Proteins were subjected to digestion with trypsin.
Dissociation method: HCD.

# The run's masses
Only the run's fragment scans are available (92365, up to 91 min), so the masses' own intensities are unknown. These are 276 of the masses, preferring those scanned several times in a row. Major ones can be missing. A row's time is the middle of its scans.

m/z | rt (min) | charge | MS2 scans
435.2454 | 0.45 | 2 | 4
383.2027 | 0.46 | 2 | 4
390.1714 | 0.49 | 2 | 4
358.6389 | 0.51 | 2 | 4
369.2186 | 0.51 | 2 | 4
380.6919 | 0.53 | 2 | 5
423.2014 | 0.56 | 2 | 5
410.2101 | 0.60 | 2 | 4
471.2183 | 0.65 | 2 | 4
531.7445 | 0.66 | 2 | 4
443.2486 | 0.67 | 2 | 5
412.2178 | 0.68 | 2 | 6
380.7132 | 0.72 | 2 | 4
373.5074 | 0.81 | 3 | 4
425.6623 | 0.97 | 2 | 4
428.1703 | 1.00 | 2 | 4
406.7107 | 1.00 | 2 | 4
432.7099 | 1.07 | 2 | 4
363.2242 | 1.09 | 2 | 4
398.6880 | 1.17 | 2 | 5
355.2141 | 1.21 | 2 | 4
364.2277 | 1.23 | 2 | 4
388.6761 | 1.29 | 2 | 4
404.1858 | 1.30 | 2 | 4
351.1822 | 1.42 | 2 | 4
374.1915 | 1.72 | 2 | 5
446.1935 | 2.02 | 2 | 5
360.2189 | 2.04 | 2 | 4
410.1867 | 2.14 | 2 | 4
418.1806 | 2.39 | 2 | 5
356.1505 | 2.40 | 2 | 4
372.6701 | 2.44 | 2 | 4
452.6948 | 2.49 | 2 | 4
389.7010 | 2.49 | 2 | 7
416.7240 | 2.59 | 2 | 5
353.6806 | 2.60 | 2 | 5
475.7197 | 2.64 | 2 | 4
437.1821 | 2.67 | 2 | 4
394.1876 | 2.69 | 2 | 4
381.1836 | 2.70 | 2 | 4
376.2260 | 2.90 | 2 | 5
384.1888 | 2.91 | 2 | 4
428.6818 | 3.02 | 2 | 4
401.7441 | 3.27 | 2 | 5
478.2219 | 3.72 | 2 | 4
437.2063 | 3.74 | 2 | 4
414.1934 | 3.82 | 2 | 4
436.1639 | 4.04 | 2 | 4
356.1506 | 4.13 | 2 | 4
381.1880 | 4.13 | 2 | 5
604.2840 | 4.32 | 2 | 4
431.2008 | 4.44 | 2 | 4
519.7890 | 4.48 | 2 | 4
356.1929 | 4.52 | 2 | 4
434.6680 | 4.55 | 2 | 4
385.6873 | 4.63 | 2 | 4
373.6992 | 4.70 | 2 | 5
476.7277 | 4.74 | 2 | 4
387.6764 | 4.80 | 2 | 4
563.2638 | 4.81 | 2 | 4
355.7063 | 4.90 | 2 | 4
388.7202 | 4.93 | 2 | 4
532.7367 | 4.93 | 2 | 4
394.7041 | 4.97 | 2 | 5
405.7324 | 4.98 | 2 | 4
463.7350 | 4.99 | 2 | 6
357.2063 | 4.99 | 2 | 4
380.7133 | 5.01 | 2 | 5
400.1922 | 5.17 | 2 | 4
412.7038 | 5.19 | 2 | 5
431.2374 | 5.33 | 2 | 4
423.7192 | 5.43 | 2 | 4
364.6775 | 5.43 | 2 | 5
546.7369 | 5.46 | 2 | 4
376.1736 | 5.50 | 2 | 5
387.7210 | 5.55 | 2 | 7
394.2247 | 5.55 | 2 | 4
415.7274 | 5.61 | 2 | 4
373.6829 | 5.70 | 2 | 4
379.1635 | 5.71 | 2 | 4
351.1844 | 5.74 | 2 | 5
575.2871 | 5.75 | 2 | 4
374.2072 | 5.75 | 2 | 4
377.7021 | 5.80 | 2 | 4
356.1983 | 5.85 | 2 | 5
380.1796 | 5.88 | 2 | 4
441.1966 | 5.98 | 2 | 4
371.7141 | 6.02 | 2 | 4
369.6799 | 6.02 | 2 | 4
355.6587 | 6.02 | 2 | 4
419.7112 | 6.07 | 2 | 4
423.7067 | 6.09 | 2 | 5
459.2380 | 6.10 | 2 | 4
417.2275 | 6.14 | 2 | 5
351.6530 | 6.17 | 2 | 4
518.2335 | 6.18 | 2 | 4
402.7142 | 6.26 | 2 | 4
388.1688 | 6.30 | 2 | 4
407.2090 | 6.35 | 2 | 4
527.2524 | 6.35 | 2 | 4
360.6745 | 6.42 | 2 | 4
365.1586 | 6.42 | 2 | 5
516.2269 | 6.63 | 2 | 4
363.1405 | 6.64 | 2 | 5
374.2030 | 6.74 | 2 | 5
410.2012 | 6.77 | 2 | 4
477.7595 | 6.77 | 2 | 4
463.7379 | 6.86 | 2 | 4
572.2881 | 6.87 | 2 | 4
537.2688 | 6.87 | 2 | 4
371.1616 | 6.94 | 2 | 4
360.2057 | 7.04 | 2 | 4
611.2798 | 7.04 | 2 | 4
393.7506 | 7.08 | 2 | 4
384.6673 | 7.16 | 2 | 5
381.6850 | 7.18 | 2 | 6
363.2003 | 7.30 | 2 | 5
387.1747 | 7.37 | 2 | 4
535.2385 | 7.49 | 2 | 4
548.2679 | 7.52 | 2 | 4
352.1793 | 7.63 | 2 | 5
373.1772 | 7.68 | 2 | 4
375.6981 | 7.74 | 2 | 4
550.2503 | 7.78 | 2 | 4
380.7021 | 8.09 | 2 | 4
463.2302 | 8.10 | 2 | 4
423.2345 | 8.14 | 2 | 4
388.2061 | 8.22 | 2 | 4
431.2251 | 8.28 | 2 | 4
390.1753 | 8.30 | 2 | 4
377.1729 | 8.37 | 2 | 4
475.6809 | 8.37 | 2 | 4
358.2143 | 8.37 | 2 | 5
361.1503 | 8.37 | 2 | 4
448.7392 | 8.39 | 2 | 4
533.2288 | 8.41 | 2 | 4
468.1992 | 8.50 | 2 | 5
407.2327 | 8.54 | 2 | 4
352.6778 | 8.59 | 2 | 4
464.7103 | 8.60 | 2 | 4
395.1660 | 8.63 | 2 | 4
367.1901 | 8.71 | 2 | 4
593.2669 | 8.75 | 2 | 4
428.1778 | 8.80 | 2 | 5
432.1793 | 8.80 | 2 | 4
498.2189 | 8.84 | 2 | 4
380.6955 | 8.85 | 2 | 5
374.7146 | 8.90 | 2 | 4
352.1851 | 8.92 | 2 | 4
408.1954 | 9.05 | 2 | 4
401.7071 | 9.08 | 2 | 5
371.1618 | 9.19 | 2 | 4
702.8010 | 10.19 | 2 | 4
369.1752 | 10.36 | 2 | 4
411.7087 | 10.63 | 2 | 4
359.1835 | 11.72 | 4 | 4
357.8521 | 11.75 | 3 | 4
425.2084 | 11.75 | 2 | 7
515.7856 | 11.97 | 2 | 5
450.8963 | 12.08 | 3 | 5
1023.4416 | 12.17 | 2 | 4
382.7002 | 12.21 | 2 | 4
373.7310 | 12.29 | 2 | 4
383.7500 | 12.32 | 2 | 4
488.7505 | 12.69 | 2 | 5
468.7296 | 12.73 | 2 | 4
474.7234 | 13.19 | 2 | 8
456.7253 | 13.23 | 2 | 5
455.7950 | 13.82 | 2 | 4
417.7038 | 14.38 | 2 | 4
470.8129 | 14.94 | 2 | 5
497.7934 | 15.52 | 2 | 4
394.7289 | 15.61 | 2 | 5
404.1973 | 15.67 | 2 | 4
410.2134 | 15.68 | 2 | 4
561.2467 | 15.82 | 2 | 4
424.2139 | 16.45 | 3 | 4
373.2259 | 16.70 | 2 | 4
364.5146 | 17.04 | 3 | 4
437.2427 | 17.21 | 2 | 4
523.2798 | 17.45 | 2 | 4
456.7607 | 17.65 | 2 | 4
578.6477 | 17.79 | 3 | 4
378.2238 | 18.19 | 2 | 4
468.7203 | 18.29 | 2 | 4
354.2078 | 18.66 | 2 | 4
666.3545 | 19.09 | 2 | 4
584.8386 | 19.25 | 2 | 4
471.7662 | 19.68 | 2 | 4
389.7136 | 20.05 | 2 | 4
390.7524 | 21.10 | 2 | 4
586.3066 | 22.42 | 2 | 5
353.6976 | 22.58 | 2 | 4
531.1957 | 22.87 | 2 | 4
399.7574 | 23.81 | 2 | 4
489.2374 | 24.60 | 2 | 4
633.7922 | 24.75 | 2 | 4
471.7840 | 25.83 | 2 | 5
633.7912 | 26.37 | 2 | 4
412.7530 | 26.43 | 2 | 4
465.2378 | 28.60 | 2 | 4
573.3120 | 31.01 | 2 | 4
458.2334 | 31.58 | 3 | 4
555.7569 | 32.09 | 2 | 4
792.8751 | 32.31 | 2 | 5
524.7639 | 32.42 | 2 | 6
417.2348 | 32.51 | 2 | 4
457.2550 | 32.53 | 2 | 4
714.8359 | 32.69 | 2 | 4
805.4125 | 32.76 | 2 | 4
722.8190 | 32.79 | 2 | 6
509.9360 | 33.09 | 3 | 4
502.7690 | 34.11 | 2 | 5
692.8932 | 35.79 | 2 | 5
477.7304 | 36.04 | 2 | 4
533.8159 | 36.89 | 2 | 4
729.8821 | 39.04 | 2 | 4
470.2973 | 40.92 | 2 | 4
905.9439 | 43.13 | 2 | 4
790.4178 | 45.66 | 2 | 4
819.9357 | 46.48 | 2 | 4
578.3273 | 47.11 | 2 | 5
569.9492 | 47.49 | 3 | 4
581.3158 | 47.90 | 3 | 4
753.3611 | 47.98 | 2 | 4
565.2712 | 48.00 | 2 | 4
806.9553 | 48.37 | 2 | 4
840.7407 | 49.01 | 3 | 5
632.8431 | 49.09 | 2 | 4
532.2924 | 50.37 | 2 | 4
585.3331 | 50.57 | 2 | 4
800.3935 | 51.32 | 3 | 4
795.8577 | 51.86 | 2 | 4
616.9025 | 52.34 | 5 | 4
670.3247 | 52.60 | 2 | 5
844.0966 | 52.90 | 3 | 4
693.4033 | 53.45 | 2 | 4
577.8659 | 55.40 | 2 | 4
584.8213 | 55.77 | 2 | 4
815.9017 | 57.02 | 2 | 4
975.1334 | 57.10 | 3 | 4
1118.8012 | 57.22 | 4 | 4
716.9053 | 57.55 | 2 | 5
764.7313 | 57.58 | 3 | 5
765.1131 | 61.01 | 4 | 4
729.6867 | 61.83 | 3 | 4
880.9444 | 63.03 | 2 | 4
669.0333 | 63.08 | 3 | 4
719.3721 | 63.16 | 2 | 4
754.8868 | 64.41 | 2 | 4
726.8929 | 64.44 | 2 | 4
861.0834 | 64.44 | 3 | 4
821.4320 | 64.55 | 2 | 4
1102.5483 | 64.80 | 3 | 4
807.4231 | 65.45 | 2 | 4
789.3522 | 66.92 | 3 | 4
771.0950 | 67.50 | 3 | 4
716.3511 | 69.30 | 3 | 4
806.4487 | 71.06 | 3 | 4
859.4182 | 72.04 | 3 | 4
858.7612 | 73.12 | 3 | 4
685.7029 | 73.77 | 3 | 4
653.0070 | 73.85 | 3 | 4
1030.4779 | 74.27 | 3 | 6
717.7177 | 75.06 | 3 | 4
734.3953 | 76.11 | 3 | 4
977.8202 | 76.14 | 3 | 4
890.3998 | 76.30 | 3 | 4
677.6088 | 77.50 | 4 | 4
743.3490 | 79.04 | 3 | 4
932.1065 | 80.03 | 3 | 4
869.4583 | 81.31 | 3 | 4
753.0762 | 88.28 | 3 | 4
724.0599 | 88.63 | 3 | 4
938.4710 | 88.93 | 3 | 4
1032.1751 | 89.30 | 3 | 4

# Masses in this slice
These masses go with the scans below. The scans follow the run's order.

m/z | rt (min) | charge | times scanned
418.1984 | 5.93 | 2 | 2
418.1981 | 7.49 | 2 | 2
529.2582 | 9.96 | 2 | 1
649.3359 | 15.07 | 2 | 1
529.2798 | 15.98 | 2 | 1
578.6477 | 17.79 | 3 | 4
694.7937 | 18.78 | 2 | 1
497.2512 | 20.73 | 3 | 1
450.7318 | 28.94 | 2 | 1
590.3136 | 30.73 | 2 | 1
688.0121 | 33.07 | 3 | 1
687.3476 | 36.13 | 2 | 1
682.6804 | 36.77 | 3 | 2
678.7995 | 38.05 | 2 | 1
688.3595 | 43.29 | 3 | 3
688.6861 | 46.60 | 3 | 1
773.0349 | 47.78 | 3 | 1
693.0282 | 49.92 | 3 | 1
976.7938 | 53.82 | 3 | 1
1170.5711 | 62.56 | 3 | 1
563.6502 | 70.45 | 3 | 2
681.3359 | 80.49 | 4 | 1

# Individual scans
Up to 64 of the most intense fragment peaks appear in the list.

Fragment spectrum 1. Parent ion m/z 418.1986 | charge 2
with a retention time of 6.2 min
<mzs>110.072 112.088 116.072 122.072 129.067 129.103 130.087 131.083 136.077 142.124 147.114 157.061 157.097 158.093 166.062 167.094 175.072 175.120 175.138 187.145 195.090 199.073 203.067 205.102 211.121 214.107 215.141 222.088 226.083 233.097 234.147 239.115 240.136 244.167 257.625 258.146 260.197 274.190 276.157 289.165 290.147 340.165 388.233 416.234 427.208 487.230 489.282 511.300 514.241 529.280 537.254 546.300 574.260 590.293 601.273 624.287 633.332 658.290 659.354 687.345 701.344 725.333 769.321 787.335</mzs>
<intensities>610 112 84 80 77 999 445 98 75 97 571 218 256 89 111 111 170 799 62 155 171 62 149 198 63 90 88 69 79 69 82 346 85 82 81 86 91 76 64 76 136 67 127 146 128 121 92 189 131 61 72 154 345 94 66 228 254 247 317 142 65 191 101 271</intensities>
Proposed sequence: SDSGTVNR
Est. probability: 0.99
Competing matches: none found
Identified fragments: 175.120 (y(1) +R); 289.165 (y(2) +N); 388.233 (y(3) +V); 489.282 (y(4) +T); 546.300 (y(5) +G); 633.332 (y(6) +S); 203.067 (b(2) +SD); 158.093 (y(1)-NH3); 529.280 (y(5)-NH3); 175.072 (a(2)); 112.088 (immonium R-NH3)

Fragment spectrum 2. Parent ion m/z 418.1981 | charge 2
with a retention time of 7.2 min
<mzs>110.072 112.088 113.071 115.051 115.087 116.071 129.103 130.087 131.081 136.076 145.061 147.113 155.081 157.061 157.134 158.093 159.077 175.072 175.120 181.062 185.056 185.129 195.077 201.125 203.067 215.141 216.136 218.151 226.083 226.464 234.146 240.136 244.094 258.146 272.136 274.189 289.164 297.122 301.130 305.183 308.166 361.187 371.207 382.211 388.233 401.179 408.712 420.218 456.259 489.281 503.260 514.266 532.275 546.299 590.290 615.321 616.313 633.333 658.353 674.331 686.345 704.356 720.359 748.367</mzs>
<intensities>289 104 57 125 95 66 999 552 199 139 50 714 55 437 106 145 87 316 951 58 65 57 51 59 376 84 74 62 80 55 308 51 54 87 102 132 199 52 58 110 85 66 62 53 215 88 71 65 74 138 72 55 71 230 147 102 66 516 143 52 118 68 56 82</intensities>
Same precursor as scan 1. Recurring here: that scan's b(2), y(1), y(2), y(3), y(4), y(5) and y(6).
Proposed sequence: SDSGTVNR
Est. probability: 0.99
Competing matches: none found
Identified fragments: 175.120 (y(1) +R); 289.164 (y(2) +N); 388.233 (y(3) +V); 489.281 (y(4) +T); 546.299 (y(5) +G); 633.333 (y(6) +S); 748.367 (y(7) +D); 203.067 (b(2) +SD); 158.093 (y(1)-NH3); 272.136 (y(2)-NH3); 371.207 (y(3)-NH3); 615.321 (y(6)-H2O); 616.313 (y(6)-NH3); 308.166 (y(6)-H2O++); 185.056 (b(2)-H2O); 175.072 (a(2)); 240.136 (int(GTV-H2O)); 258.146 (int(GTV)); 112.088 (immonium R-NH3)

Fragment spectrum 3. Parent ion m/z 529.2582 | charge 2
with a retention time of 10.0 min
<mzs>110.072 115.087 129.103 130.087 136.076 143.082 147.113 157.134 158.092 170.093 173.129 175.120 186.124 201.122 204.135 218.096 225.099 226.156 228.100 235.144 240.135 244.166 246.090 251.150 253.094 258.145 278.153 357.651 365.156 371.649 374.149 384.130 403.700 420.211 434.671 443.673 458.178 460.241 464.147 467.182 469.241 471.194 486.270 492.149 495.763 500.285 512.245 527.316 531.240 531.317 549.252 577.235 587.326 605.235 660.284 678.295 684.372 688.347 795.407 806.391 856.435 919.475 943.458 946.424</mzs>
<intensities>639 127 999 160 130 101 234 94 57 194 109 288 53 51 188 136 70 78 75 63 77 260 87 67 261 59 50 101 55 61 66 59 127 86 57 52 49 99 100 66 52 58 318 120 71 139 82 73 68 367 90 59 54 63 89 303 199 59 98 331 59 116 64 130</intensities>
Proposed sequence: NMQPTPNQK
Est. probability: 0.99
Competing matches: none found
Identified fragments: 147.113 (y(1) +K); 486.270 (y(4) +PNQ); 587.326 (y(5) +T); 684.372 (y(6) +P); 943.458 (y(8) +MQ); 246.090 (b(2) +NM); 374.149 (b(3) +Q); 471.194 (b(4) +P); 129.103 (y(1)-H2O); 130.087 (y(1)-NH3); 258.145 (y(2)-NH3); 469.241 (y(4)-NH3); 795.407 (y(7)-NH3); 218.096 (a(2))

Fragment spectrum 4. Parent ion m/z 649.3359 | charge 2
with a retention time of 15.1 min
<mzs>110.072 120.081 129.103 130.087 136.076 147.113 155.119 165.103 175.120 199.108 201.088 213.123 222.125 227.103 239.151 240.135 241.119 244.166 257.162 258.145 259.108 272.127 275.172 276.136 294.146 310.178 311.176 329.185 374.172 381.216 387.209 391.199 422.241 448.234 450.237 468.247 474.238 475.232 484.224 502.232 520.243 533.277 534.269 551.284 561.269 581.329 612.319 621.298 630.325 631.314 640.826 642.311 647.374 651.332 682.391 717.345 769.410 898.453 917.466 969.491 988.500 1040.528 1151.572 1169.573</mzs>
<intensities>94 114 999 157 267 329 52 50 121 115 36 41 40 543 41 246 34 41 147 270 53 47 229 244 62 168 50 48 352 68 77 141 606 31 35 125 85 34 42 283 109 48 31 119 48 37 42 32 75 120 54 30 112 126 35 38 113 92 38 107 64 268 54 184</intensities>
Proposed sequence: KEAAESTLSAYK
Est. probability: 0.99
Competing matches: none found
Identified fragments: 147.113 (y(1) +K); 310.178 (y(2) +Y); 381.216 (y(3) +A); 468.247 (y(4) +S); 581.329 (y(5) +L); 682.391 (y(6) +T); 769.410 (y(7) +S); 898.453 (y(8) +E); 969.491 (y(9) +A); 1040.528 (y(10) +A); 1169.573 (y(11) +E); 258.145 (b(2) +KE); 329.185 (b(3) +A); 717.345 (b(7)); 917.466 (b(9) +LS); 988.500 (b(10) +A); 1151.572 (b(11) +Y); 129.103 (y(1)-H2O); 130.087 (y(1)-NH3); 450.237 (y(4)-H2O); 240.135 (b(2)-H2O); 241.119 (b(2)-NH3); 311.176 (b(3)-H2O); 640.826 (precursor-NH3++); 272.127 (int(EAA)); 136.076 (immonium Y)

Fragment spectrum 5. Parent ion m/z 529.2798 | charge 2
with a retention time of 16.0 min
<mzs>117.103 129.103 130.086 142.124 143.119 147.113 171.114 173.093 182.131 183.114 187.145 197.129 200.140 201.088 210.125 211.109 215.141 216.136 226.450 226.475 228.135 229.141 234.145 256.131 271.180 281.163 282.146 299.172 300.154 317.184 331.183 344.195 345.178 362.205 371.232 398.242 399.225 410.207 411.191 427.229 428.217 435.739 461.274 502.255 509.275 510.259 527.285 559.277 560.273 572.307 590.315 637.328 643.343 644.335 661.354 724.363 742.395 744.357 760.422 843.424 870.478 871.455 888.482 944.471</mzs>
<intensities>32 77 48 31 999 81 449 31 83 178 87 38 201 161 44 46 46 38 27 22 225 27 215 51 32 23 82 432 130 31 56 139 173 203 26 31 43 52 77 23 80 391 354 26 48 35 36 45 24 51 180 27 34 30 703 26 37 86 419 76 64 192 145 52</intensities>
Proposed sequence: ITVGQGPEEK
Est. probability: 0.90
Competing matches: none found
Identified fragments: 147.113 (y(1) +K); 502.255 (y(4) +PEE); 559.277 (y(5) +G); 744.357 (y(7) +GQ); 843.424 (y(8) +V); 944.471 (y(9) +T); 215.141 (b(2) +IT); 371.232 (b(4) +VG); 129.103 (y(1)-H2O); 130.086 (y(1)-NH3); 197.129 (b(2)-H2O); 187.145 (a(2))

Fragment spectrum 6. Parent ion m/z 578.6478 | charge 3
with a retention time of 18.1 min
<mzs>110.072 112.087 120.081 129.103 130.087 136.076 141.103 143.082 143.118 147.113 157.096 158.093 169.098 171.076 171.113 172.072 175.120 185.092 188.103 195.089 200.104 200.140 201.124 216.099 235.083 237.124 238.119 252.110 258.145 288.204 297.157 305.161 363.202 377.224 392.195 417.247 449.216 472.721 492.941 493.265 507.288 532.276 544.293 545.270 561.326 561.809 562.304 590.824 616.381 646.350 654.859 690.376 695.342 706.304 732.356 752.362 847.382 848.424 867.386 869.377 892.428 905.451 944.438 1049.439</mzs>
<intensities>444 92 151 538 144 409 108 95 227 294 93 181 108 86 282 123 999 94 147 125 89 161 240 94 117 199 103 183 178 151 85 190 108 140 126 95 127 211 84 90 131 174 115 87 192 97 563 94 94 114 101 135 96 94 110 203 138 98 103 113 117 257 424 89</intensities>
Proposed sequence: VASPAQAQEVHAELRK
Est. probability: 0.99
Competing matches: none found
Identified fragments: 147.113 (y(1) +K); 616.381 (y(5)); 377.224 (y(6)++ +H); 590.824 (y(10)++); 654.859 (y(11)++ +Q); 690.376 (y(12)++ +A); 492.941 (y(13)+++ +P); 171.113 (b(2) +VA); 258.145 (b(3) +S); 129.103 (y(1)-H2O); 130.087 (y(1)-NH3); 200.140 (y(3)-NH3++); 646.350 (y(11)-NH3++); 143.118 (a(2)); 297.157 (int(PAQ)); 110.072 (immonium H); 112.087 (immonium R-NH3)

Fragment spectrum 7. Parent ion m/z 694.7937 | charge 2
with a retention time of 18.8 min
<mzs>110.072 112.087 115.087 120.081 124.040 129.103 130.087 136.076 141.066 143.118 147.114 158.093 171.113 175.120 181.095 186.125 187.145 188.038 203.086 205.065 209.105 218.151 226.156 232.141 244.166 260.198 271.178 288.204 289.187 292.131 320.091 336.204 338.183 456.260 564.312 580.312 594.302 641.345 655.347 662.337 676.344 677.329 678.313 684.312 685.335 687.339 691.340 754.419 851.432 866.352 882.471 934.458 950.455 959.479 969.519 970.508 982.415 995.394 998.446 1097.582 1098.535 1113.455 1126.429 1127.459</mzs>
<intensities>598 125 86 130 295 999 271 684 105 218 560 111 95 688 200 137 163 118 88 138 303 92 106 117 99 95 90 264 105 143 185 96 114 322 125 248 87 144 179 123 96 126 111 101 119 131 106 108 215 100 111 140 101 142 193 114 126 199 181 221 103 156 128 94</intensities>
Proposed sequence: GM(ox)DAM(ox)SAEFQAAK
Est. probability: 0.99
Competing matches: none found
Identified fragments: 147.114 (y(1) +K); 218.151 (y(2) +A); 289.187 (y(3) +A); 564.312 (y(5) +FQ); 851.432 (y(8) +SAE); 998.446 (y(9) +M(ox)); 205.065 (b(2) +GM(ox)); 320.091 (b(3) +D); 129.103 (y(1)-H2O); 130.087 (y(1)-NH3); 271.178 (y(3)-H2O); 338.183 (y(6)-H2O++); 934.458 (y(9)-CH4SO); 141.066 (b(2)-CH4SO); 120.081 (immonium F)

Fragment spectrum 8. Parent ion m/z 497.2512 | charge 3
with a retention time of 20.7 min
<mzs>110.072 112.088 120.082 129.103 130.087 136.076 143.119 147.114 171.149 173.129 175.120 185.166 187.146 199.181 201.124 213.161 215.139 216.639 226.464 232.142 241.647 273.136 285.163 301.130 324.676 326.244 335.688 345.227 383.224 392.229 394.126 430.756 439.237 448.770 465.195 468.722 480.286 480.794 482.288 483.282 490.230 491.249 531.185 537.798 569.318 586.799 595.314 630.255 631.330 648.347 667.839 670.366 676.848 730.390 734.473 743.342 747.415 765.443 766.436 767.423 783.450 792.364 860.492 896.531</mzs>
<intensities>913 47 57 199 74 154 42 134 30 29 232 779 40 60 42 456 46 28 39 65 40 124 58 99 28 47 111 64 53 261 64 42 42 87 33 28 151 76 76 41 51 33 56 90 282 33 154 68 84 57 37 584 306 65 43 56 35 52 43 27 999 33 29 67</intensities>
Proposed sequence: HYDDVLVSETRR
Est. probability: 0.99
Competing matches: none found
Identified fragments: 175.120 (y(1) +R); 216.639 (y(3)++ +TR); 648.347 (y(5) +SE); 324.676 (y(5)++); 747.415 (y(6) +V); 860.492 (y(7) +L); 430.756 (y(7)++); 480.286 (y(8)++ +V); 537.798 (y(9)++ +D); 595.314 (y(10)++ +D); 676.848 (y(11)++ +Y); 301.130 (b(2) +HY); 531.185 (b(4) +DD); 630.255 (b(5) +V); 743.342 (b(6) +L); 730.390 (y(6)-NH3); 586.799 (y(10)-NH3++); 667.839 (y(11)-H2O++); 273.136 (a(2)); 491.249 (precursor-H2O+++); 394.126 (int(YDD)); 110.072 (immonium H); 112.088 (immonium R-NH3); 136.076 (immonium Y)

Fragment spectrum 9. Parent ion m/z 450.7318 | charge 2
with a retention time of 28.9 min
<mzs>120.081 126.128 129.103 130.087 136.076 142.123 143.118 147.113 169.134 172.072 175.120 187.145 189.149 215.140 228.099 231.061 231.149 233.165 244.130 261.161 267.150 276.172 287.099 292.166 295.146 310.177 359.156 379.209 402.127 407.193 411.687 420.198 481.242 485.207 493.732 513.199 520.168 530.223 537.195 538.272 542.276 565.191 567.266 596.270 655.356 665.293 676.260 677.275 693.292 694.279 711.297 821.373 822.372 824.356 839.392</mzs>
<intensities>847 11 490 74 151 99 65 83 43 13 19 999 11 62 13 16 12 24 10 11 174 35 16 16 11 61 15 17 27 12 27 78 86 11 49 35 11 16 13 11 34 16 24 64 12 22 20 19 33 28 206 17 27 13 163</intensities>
Proposed sequence: KYQGNYK
Est. probability: 0.65
Competing matches: none found
Identified fragments: 147.113 (y(1) +K); 310.177 (y(2) +Y); 481.242 (y(4) +GN); 292.166 (b(2) +KY); 129.103 (y(1)-H2O); 130.087 (y(1)-NH3); 407.193 (y(3)-NH3); 136.076 (immonium Y)

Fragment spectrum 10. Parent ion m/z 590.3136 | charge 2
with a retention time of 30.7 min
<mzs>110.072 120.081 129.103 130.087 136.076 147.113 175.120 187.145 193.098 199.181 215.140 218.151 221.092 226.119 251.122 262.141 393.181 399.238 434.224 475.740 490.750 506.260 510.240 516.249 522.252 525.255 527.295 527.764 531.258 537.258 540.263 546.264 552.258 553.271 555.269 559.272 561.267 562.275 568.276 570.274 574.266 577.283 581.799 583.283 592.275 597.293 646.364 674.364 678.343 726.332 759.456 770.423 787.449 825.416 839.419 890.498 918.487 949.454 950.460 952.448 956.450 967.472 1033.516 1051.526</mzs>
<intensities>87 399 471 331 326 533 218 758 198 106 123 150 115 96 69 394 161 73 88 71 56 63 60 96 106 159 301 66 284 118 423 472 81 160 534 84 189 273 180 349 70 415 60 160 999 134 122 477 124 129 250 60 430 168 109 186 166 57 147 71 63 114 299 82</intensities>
Proposed sequence: RLEQFLMDK
Est. probability: 0.99
Competing matches: none found
Identified fragments: 147.113 (y(1) +K); 262.141 (y(2) +D); 393.181 (y(3) +M); 399.238 (b(3) +RLE); 527.295 (b(4) +Q); 674.364 (b(5) +F); 787.449 (b(6) +L); 918.487 (b(7) +M); 1033.516 (b(8) +D); 129.103 (y(1)-H2O); 130.087 (y(1)-NH3); 770.423 (b(6)-NH3); 646.364 (a(5)); 759.456 (a(6)); 890.498 (a(7)); 581.799 (precursor-NH3++); 120.081 (immonium F)
Another precursor seems to contribute: TIQLEYTDAK/2 at m/z 591.31, with 215.140 (b(2)); 218.151 (y(2)); 434.224 (y(4)); 597.293 (y(5)); 726.332 (y(6)); 839.419 (y(7)); 967.472 (y(8))

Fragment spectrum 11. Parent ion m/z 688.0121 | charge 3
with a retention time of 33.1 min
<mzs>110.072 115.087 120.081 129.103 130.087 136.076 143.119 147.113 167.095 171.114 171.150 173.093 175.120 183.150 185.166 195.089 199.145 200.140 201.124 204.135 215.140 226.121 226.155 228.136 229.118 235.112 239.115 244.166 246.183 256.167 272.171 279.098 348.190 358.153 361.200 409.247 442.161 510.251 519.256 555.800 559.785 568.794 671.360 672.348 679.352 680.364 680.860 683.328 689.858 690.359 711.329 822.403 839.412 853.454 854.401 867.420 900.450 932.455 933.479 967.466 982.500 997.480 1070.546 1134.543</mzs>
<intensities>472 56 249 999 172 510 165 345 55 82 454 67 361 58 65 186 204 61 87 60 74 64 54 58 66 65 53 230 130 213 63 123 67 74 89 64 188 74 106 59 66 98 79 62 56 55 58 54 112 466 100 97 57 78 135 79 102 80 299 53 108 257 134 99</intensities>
Proposed sequence: VVGVGGTAGMVHPSTGYM(ox)VAR
Est. probability: 0.90
Competing matches: none found
Identified fragments: 175.120 (y(1) +R); 997.480 (y(9)); 1134.543 (y(10) +H); 854.401 (y(17)++); 932.455 (y(19)++ +GV); 199.145 (b(2) +VV); 256.167 (b(3) +G); 933.479 (y(9)-CH4SO); 1070.546 (y(10)-CH4SO); 822.403 (y(17)-CH4SO++); 900.450 (y(19)-CH4SO++); 171.150 (a(2)); 110.072 (immonium H); 136.076 (immonium Y)

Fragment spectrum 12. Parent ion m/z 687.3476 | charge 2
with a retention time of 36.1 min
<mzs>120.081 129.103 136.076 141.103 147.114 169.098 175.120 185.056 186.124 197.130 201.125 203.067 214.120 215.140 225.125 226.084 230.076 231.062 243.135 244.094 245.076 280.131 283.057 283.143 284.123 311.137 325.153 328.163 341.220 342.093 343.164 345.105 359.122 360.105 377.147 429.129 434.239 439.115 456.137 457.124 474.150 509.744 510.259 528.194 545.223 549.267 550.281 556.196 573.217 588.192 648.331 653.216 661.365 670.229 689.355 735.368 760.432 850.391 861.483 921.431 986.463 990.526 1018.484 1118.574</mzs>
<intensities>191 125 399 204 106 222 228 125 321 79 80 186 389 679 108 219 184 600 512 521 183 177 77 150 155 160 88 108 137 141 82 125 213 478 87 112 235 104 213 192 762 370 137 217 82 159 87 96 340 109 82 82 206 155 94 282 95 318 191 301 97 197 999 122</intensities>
Proposed sequence: EILPADSVDSATR
Est. probability: 0.99
Competing matches: none found
Identified fragments: 175.120 (y(1) +R); 434.239 (y(4) +SAT); 549.267 (y(5) +D); 648.331 (y(6) +V); 735.368 (y(7) +S); 850.391 (y(8) +D); 921.431 (y(9) +A); 1018.484 (y(10) +P); 509.744 (y(10)++); 243.135 (b(2) +EI); 225.125 (b(2)-H2O); 215.140 (a(2)); 284.123 (int(PAD))
Another precursor seems to contribute: AAIQETVSATLNR/2 at m/z 687.37, with 661.365 (y(6)); 760.432 (y(7)); 861.483 (y(8)); 990.526 (y(9))

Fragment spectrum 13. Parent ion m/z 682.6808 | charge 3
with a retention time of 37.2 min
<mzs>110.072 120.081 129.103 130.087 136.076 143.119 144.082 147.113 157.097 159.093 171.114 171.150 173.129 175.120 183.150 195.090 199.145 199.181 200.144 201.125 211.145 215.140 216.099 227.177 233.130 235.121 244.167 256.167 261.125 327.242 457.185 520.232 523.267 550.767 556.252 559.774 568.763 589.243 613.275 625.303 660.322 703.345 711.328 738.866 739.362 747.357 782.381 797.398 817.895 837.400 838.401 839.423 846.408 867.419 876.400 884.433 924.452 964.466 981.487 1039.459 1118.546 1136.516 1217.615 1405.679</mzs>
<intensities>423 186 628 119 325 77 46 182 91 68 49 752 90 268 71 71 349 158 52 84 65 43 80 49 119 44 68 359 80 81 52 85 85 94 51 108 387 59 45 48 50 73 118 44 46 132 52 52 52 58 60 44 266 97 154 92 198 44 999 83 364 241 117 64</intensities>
Against scan 11, the neutral mass is about 15.99 Da lighter. Recurring here: that scan's b(2), b(3) and y(1). Moved by the same mass, divided by the ion's charge: that scan's y(9) to 981.487, y(10) to 1118.546, y(17)++ to 846.408, y(19)++ to 924.452.
Proposed sequence: VVGVGGTAGMVHPSTGYMVAR
Est. probability: 0.99
Competing matches: none found
Identified fragments: 175.120 (y(1) +R); 797.398 (y(7)); 884.433 (y(8) +S); 981.487 (y(9) +P); 1118.546 (y(10) +H); 559.774 (y(10)++); 1217.615 (y(11) +V); 1405.679 (y(13) +GM); 703.345 (y(13)++); 738.866 (y(14)++ +A); 817.895 (y(16)++ +GT); 846.408 (y(17)++ +G); 924.452 (y(19)++ +GV); 199.145 (b(2) +VV); 256.167 (b(3) +G); 964.466 (y(9)-NH3); 550.767 (y(10)-H2O++); 837.400 (y(17)-H2O++); 171.150 (a(2)); 129.103 (int(VG-CO)); 143.119 (int(VA-CO)); 157.097 (int(VG)); 171.114 (int(VA)); 216.099 (int(GGT)); 235.121 (int(HP)); 110.072 (immonium H); 136.076 (immonium Y); 739.362 (y(14)++ M+1)

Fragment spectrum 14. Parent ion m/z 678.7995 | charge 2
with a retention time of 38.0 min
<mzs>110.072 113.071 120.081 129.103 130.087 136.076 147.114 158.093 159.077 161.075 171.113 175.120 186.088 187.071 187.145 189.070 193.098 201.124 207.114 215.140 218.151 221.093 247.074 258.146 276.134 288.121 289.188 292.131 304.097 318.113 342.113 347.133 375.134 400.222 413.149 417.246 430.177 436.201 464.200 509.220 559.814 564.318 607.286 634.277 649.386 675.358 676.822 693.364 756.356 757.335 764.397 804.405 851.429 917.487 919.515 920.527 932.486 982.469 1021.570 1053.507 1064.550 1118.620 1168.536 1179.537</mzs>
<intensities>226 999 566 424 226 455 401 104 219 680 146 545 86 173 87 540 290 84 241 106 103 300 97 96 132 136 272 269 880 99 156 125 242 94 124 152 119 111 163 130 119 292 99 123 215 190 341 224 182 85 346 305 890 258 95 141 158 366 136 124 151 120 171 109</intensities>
Relative to scan 7, this peptide measures about 31.99 Da lighter. Recurring here: scan 7's y(1), y(2), y(3), y(5) and y(8).
Proposed sequence: GMDAMSAEFQAAK
Est. probability: 0.99
Competing matches: none found
Identified fragments: 147.114 (y(1) +K); 218.151 (y(2) +A); 289.188 (y(3) +A); 417.246 (y(4) +Q); 564.318 (y(5) +F); 693.364 (y(6) +E); 764.397 (y(7) +A); 851.429 (y(8) +S); 982.469 (y(9) +M); 1053.507 (y(10) +A); 1168.536 (y(11) +D); 189.070 (b(2) +GM); 304.097 (b(3) +D); 375.134 (b(4) +A); 129.103 (y(1)-H2O); 130.087 (y(1)-NH3); 201.124 (y(2)-NH3); 400.222 (y(4)-NH3); 161.075 (a(2)); 159.077 (int(SA)); 187.071 (int(DA)); 247.074 (int(MD)); 276.134 (int(FQ)); 288.121 (int(SAE)); 318.113 (int(MDA)); 120.081 (immonium F)

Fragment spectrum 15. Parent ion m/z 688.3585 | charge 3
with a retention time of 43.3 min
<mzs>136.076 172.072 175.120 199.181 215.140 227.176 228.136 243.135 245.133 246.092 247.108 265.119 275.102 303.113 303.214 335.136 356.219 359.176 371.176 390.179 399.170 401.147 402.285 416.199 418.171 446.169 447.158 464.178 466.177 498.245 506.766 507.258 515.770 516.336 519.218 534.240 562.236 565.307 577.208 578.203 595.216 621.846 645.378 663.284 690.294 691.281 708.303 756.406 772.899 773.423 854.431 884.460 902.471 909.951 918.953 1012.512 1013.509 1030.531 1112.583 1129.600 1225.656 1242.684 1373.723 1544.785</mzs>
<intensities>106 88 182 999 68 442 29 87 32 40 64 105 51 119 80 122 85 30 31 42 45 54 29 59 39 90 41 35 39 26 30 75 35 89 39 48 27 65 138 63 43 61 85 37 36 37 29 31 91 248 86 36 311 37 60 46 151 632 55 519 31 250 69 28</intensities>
Proposed sequence: LLEYGNMLVQEQENVKR
Est. probability: 0.99
Competing matches: none found
Identified fragments: 175.120 (y(1) +R); 303.214 (y(2) +K); 402.285 (y(3) +V); 773.423 (y(6) +QEN); 902.471 (y(7) +E); 1030.531 (y(8) +Q); 515.770 (y(8)++); 1129.600 (y(9) +V); 565.307 (y(9)++); 1242.684 (y(10) +L); 621.846 (y(10)++); 1373.723 (y(11) +M); 1544.785 (y(13) +GN); 772.899 (y(13)++); 854.431 (y(14)++ +Y); 918.953 (y(15)++ +E); 227.176 (b(2) +LL); 356.219 (b(3) +E); 756.406 (y(6)-NH3); 884.460 (y(7)-H2O); 1012.512 (y(8)-H2O); 1013.509 (y(8)-NH3); 506.766 (y(8)-H2O++); 507.258 (y(8)-NH3++); 1112.583 (y(9)-NH3); 1225.656 (y(10)-NH3); 909.951 (y(15)-H2O++); 199.181 (a(2)); 172.072 (int(GN)); 215.140 (int(LE-CO)); 228.136 (int(VQ)); 243.135 (int(LE)); 245.133 (int(ML)); 246.092 (int(NM)); 303.113 (int(GNM)); 335.136 (int(YGN)); 359.176 (int(NML)); 416.199 (int(GNML)); 464.178 (int(EYGN)); 466.177 (int(YGNM)); 136.076 (immonium Y)

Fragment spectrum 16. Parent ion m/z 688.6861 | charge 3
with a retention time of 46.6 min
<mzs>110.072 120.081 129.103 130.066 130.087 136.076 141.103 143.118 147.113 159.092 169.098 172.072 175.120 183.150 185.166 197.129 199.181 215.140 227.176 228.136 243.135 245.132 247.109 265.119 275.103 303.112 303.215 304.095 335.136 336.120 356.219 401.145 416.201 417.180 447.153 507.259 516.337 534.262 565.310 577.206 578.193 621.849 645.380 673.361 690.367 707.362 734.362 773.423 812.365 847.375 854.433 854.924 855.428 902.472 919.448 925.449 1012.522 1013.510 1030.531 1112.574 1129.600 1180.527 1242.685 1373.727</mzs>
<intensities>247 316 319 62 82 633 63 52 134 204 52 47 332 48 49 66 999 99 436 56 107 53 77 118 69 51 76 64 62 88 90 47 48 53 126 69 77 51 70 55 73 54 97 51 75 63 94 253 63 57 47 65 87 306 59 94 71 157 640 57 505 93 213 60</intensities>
Against scan 15, this peptide measures about 0.98 Da heavier. Shared peaks include that scan's y(6), y(7), y(8), y(9), y(9)++, y(10), y(10)++ and y(11). Shifted by that mass, divided by the ion's charge: scan 15's y(14)++ to 854.924, y(15)++ to 919.448.
Proposed sequence: LLEYGN(deam)MLVQEQENVKR
Est. probability: 0.90
Competing matches: none found
Identified fragments: 175.120 (y(1) +R); 303.215 (y(2) +K); 773.423 (y(6)); 902.472 (y(7) +E); 1030.531 (y(8) +Q); 1129.600 (y(9) +V); 565.310 (y(9)++); 1242.685 (y(10) +L); 621.849 (y(10)++); 1373.727 (y(11) +M); 854.924 (y(14)++ +YGN(deam)); 919.448 (y(15)++ +E); 227.176 (b(2) +LL); 356.219 (b(3) +E); 1012.522 (y(8)-H2O); 1013.510 (y(8)-NH3); 507.259 (y(8)-NH3++); 1112.574 (y(9)-NH3); 199.181 (a(2)); 215.140 (int(LE-CO)); 228.136 (int(VQ)); 243.135 (int(LE)); 245.132 (int(ML)); 304.095 (int(GN(deam)M)); 336.120 (int(YGN(deam))); 417.180 (int(GN(deam)ML)); 136.076 (immonium Y); 855.428 (y(14)++ M+1)

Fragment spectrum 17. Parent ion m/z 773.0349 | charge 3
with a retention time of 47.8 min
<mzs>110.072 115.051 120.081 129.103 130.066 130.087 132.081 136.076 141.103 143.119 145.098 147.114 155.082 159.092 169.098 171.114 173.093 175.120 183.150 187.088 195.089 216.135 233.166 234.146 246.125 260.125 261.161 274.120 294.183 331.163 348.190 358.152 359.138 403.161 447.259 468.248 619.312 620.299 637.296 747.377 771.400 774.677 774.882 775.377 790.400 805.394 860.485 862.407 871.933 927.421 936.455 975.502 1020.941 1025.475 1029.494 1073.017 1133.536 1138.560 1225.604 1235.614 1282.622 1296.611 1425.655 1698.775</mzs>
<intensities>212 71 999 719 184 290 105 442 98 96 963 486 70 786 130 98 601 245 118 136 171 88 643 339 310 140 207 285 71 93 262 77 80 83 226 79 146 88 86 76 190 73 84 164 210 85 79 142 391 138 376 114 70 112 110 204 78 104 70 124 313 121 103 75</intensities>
Proposed sequence: TASWEYSTRPIYGWGDVNSK
Est. probability: 0.99
Competing matches: none found
Identified fragments: 147.114 (y(1) +K); 234.146 (y(2) +S); 348.190 (y(3) +N); 447.259 (y(4) +V); 619.312 (y(6) +GD); 805.394 (y(7) +W); 862.407 (y(8) +G); 1025.475 (y(9) +Y); 1138.560 (y(10) +I); 1235.614 (y(11) +P); 790.400 (y(14)++ +STR); 871.933 (y(15)++ +Y); 936.455 (y(16)++ +E); 1029.494 (y(17)++ +W); 1073.017 (y(18)++ +S); 173.093 (b(2) +TA); 260.125 (b(3) +S); 129.103 (y(1)-H2O); 130.087 (y(1)-NH3); 216.135 (y(2)-H2O); 331.163 (y(3)-NH3); 155.082 (b(2)-H2O); 927.421 (b(16)-NH3++); 145.098 (a(2)); 246.125 (int(SW-CO)); 274.120 (int(SW)); 359.138 (int(WGD)); 403.161 (int(SWE)); 136.076 (immonium Y); 159.092 (immonium W)

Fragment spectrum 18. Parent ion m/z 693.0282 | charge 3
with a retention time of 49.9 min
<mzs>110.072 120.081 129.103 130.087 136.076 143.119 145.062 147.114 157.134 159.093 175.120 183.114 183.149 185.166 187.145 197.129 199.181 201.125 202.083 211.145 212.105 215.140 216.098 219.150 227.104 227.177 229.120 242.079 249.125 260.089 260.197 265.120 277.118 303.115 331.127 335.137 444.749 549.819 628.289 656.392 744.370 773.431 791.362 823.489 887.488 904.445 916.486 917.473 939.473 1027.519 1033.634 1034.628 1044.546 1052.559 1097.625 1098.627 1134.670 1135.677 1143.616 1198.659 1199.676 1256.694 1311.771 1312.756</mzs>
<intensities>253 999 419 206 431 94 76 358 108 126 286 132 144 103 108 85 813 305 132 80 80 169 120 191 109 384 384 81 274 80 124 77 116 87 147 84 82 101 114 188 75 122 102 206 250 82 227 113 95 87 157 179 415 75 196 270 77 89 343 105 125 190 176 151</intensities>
Proposed sequence: LLEYGNMLVQE(me)QENVKR
Est. probability: 0.40
Competing matches: none found
Identified fragments: 175.120 (y(1) +R); 773.431 (y(6)); 916.486 (y(7) +E(me)); 1044.546 (y(8) +Q); 1143.616 (y(9) +V); 1256.694 (y(10) +L); 227.177 (b(2) +LL); 1027.519 (y(8)-NH3); 199.181 (a(2)); 303.115 (int(GNM)); 335.137 (int(YGN)); 136.076 (immonium Y)

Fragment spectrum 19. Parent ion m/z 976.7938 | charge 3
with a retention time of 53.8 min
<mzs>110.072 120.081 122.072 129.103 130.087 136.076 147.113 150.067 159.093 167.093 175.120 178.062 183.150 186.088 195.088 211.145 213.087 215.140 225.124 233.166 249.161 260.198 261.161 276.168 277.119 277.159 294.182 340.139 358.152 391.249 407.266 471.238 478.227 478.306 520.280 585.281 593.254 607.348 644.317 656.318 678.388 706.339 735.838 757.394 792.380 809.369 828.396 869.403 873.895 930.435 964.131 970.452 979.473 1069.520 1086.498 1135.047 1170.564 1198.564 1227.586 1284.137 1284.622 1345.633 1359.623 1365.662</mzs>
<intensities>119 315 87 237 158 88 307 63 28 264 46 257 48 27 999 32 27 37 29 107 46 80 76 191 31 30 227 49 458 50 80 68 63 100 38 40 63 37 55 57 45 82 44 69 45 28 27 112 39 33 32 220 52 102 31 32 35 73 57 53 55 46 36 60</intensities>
Proposed sequence: IPDQFRPPSNTGSGEFEVTYIDSDTR
Est. probability: 0.90
Competing matches: none found
Identified fragments: 175.120 (y(1) +R); 276.168 (y(2) +T); 478.227 (y(4) +SD); 593.254 (y(5) +D); 706.339 (y(6) +I); 869.403 (y(7) +Y); 970.452 (y(8) +T); 1069.520 (y(9) +V); 1198.564 (y(10) +E); 1345.633 (y(11) +F); 1086.498 (y(20)++); 1359.623 (y(24)++); 211.145 (b(2) +IP); 792.380 (b(15)++); 930.435 (b(17)++ +FE); 183.150 (a(2)); 644.317 (int(PDQFR)); 120.081 (immonium F); 136.076 (immonium Y)

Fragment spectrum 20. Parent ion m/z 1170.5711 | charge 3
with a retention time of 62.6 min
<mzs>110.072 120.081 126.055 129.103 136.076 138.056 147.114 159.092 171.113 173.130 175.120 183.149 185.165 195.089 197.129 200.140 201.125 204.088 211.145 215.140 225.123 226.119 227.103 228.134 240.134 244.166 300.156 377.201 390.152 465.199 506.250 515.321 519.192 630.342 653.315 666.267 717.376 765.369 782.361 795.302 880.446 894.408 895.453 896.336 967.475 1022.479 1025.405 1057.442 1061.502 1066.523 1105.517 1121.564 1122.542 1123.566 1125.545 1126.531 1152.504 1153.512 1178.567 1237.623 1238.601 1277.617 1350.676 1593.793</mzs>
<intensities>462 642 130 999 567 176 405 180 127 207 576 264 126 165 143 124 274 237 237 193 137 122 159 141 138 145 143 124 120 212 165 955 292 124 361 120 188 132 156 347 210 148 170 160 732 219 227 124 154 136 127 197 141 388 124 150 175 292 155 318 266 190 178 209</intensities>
Proposed sequence: AESKYSVEQVGVTVEFYGGELNGVSYSDPATVK
Est. probability: 0.99
Competing matches: none found
Identified fragments: 147.114 (y(1) +K); 515.321 (y(5)); 630.342 (y(6) +D); 717.376 (y(7) +S); 880.446 (y(8) +Y); 967.475 (y(9) +S); 1066.523 (y(10) +V); 1123.566 (y(11) +G); 1237.623 (y(12) +N); 1350.676 (y(13) +L); 1593.793 (y(16) +GGE); 765.369 (b(7)); 894.408 (b(8) +E); 1022.479 (b(9) +Q); 1121.564 (b(10) +V); 1178.567 (b(11) +G); 1277.617 (b(12) +V); 129.103 (y(1)-H2O); 201.125 (y(4)-NH3++); 200.140 (int(QV-CO)); 228.134 (int(QV)); 300.156 (int(GEL)); 120.081 (immonium F); 136.076 (immonium Y)

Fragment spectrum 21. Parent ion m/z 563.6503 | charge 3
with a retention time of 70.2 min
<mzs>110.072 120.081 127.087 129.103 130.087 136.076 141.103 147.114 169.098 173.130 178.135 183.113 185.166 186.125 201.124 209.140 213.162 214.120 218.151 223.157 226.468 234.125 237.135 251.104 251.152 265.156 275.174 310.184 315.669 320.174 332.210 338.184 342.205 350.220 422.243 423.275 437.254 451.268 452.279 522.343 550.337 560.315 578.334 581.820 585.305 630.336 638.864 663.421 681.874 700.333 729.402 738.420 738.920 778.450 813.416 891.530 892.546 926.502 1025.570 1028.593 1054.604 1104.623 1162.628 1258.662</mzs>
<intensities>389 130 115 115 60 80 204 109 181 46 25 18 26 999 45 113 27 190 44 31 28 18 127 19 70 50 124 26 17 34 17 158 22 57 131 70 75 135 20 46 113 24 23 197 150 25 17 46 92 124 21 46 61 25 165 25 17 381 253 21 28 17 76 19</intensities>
Proposed sequence: NVISLHVLLDYFGAK
Est. probability: 0.99
Competing matches: none found
Identified fragments: 147.114 (y(1) +K); 218.151 (y(2) +A); 275.174 (y(3) +G); 422.243 (y(4) +F); 585.305 (y(5) +Y); 700.333 (y(6) +D); 813.416 (y(7) +L); 926.502 (y(8) +L); 1025.570 (y(9) +V); 1162.628 (y(10) +H); 581.820 (y(10)++); 681.874 (y(12)++ +SL); 738.420 (y(13)++ +I); 214.120 (b(2) +NV); 129.103 (y(1)-H2O); 130.087 (y(1)-NH3); 201.124 (y(2)-NH3); 186.125 (a(2)); 185.166 (int(VI-CO)); 209.140 (int(HV-CO)); 213.162 (int(VI)); 223.157 (int(LH-CO)); 237.135 (int(HV)); 251.152 (int(LH)); 320.174 (int(SLH-H2O)); 338.184 (int(SLH)); 342.205 (int(LLD)); 350.220 (int(LHV)); 437.254 (int(SLHV)); 451.268 (int(ISLH)); 110.072 (immonium H); 120.081 (immonium F); 136.076 (immonium Y); 738.920 (y(13)++ M+1)

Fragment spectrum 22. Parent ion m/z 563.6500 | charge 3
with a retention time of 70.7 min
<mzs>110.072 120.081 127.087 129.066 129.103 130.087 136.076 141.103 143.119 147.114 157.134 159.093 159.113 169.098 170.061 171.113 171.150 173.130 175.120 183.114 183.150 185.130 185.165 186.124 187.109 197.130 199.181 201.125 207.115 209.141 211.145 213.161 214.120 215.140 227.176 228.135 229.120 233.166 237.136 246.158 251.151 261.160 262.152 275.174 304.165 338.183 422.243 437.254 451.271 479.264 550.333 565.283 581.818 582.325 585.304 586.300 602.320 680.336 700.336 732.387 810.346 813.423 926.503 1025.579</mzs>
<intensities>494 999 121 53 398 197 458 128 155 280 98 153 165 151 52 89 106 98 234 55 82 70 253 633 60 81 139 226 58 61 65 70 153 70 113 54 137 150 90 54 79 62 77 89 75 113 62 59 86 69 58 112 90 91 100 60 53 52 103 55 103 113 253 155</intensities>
The same precursor as scan 21. Recurring here: that scan's y(3), y(4), y(5), y(6), y(7), y(8), y(9) and y(10)++.
Proposed sequence: NVISLHVLLDYFGAK
Est. probability: 0.99
Competing matches: none found
Identified fragments: 147.114 (y(1) +K); 275.174 (y(3) +GA); 422.243 (y(4) +F); 585.304 (y(5) +Y); 700.336 (y(6) +D); 813.423 (y(7) +L); 926.503 (y(8) +L); 1025.579 (y(9) +V); 581.818 (y(10)++ +H); 214.120 (b(2) +NV); 129.103 (y(1)-H2O); 130.087 (y(1)-NH3); 201.125 (y(2)-NH3); 186.124 (a(2)); 129.066 (int(GA)); 185.165 (int(VI-CO)); 199.181 (int(LL-CO)); 209.141 (int(HV-CO)); 213.161 (int(VI)); 227.176 (int(LL)); 229.120 (int(LD)); 237.136 (int(HV)); 251.151 (int(LH)); 338.183 (int(SLH)); 437.254 (int(SLHV)); 451.271 (int(ISLH)); 110.072 (immonium H); 120.081 (immonium F); 136.076 (immonium Y); 582.325 (y(10)++ M+1)

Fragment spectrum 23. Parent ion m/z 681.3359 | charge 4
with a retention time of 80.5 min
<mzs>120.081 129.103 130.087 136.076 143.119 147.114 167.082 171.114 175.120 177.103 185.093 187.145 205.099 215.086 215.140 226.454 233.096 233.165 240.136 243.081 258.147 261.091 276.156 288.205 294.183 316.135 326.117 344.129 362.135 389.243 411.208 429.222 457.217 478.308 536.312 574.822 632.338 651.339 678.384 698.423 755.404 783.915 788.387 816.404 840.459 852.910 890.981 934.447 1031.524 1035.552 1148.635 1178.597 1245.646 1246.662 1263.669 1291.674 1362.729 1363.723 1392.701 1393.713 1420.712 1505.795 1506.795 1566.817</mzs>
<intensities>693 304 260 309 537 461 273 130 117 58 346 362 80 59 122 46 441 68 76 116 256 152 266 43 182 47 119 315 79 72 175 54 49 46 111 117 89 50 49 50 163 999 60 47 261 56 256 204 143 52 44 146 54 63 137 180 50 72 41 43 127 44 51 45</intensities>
Proposed sequence: (ac)-MGSEEESTVKEPLDLIRLSFDER
Est. probability: 0.40
Competing matches: none found
Identified fragments: 175.120 (y(1) +R); 1035.552 (y(8)); 1148.635 (y(9) +L); 574.822 (y(9)++); 1263.669 (y(10) +D); 632.338 (y(10)++); 1245.646 (y(10)-H2O); 1246.662 (y(10)-NH3); 120.081 (immonium F)

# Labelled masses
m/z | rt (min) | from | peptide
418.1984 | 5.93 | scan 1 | SDSGTVNR
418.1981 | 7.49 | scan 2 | SDSGTVNR
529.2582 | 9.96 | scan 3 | NMQPTPNQK
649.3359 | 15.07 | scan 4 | KEAAESTLSAYK
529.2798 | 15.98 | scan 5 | ITVGQGPEEK
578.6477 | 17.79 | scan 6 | VASPAQAQEVHAELRK
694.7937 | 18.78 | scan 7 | GM(ox)DAM(ox)SAEFQAAK
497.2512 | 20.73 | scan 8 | HYDDVLVSETRR
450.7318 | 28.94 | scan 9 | KYQGNYK (uncertain)
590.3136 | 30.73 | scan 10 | RLEQFLMDK
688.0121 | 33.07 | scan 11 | VVGVGGTAGMVHPSTGYM(ox)VAR
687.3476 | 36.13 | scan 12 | EILPADSVDSATR
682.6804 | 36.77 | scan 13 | VVGVGGTAGMVHPSTGYMVAR
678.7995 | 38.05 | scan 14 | GMDAMSAEFQAAK
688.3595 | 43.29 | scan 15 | LLEYGNMLVQEQENVKR
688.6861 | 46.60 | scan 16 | LLEYGN(deam)MLVQEQENVKR
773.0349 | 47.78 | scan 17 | TASWEYSTRPIYGWGDVNSK
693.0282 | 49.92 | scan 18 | LLEYGNMLVQE(me)QENVKR (only a guess)
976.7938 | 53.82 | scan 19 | IPDQFRPPSNTGSGEFEVTYIDSDTR
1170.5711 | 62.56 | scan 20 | AESKYSVEQVGVTVEFYGGELNGVSYSDPATVK
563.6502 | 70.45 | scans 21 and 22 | NVISLHVLLDYFGAK
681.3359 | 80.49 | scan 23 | (ac)-MGSEEESTVKEPLDLIRLSFDER (only a guess)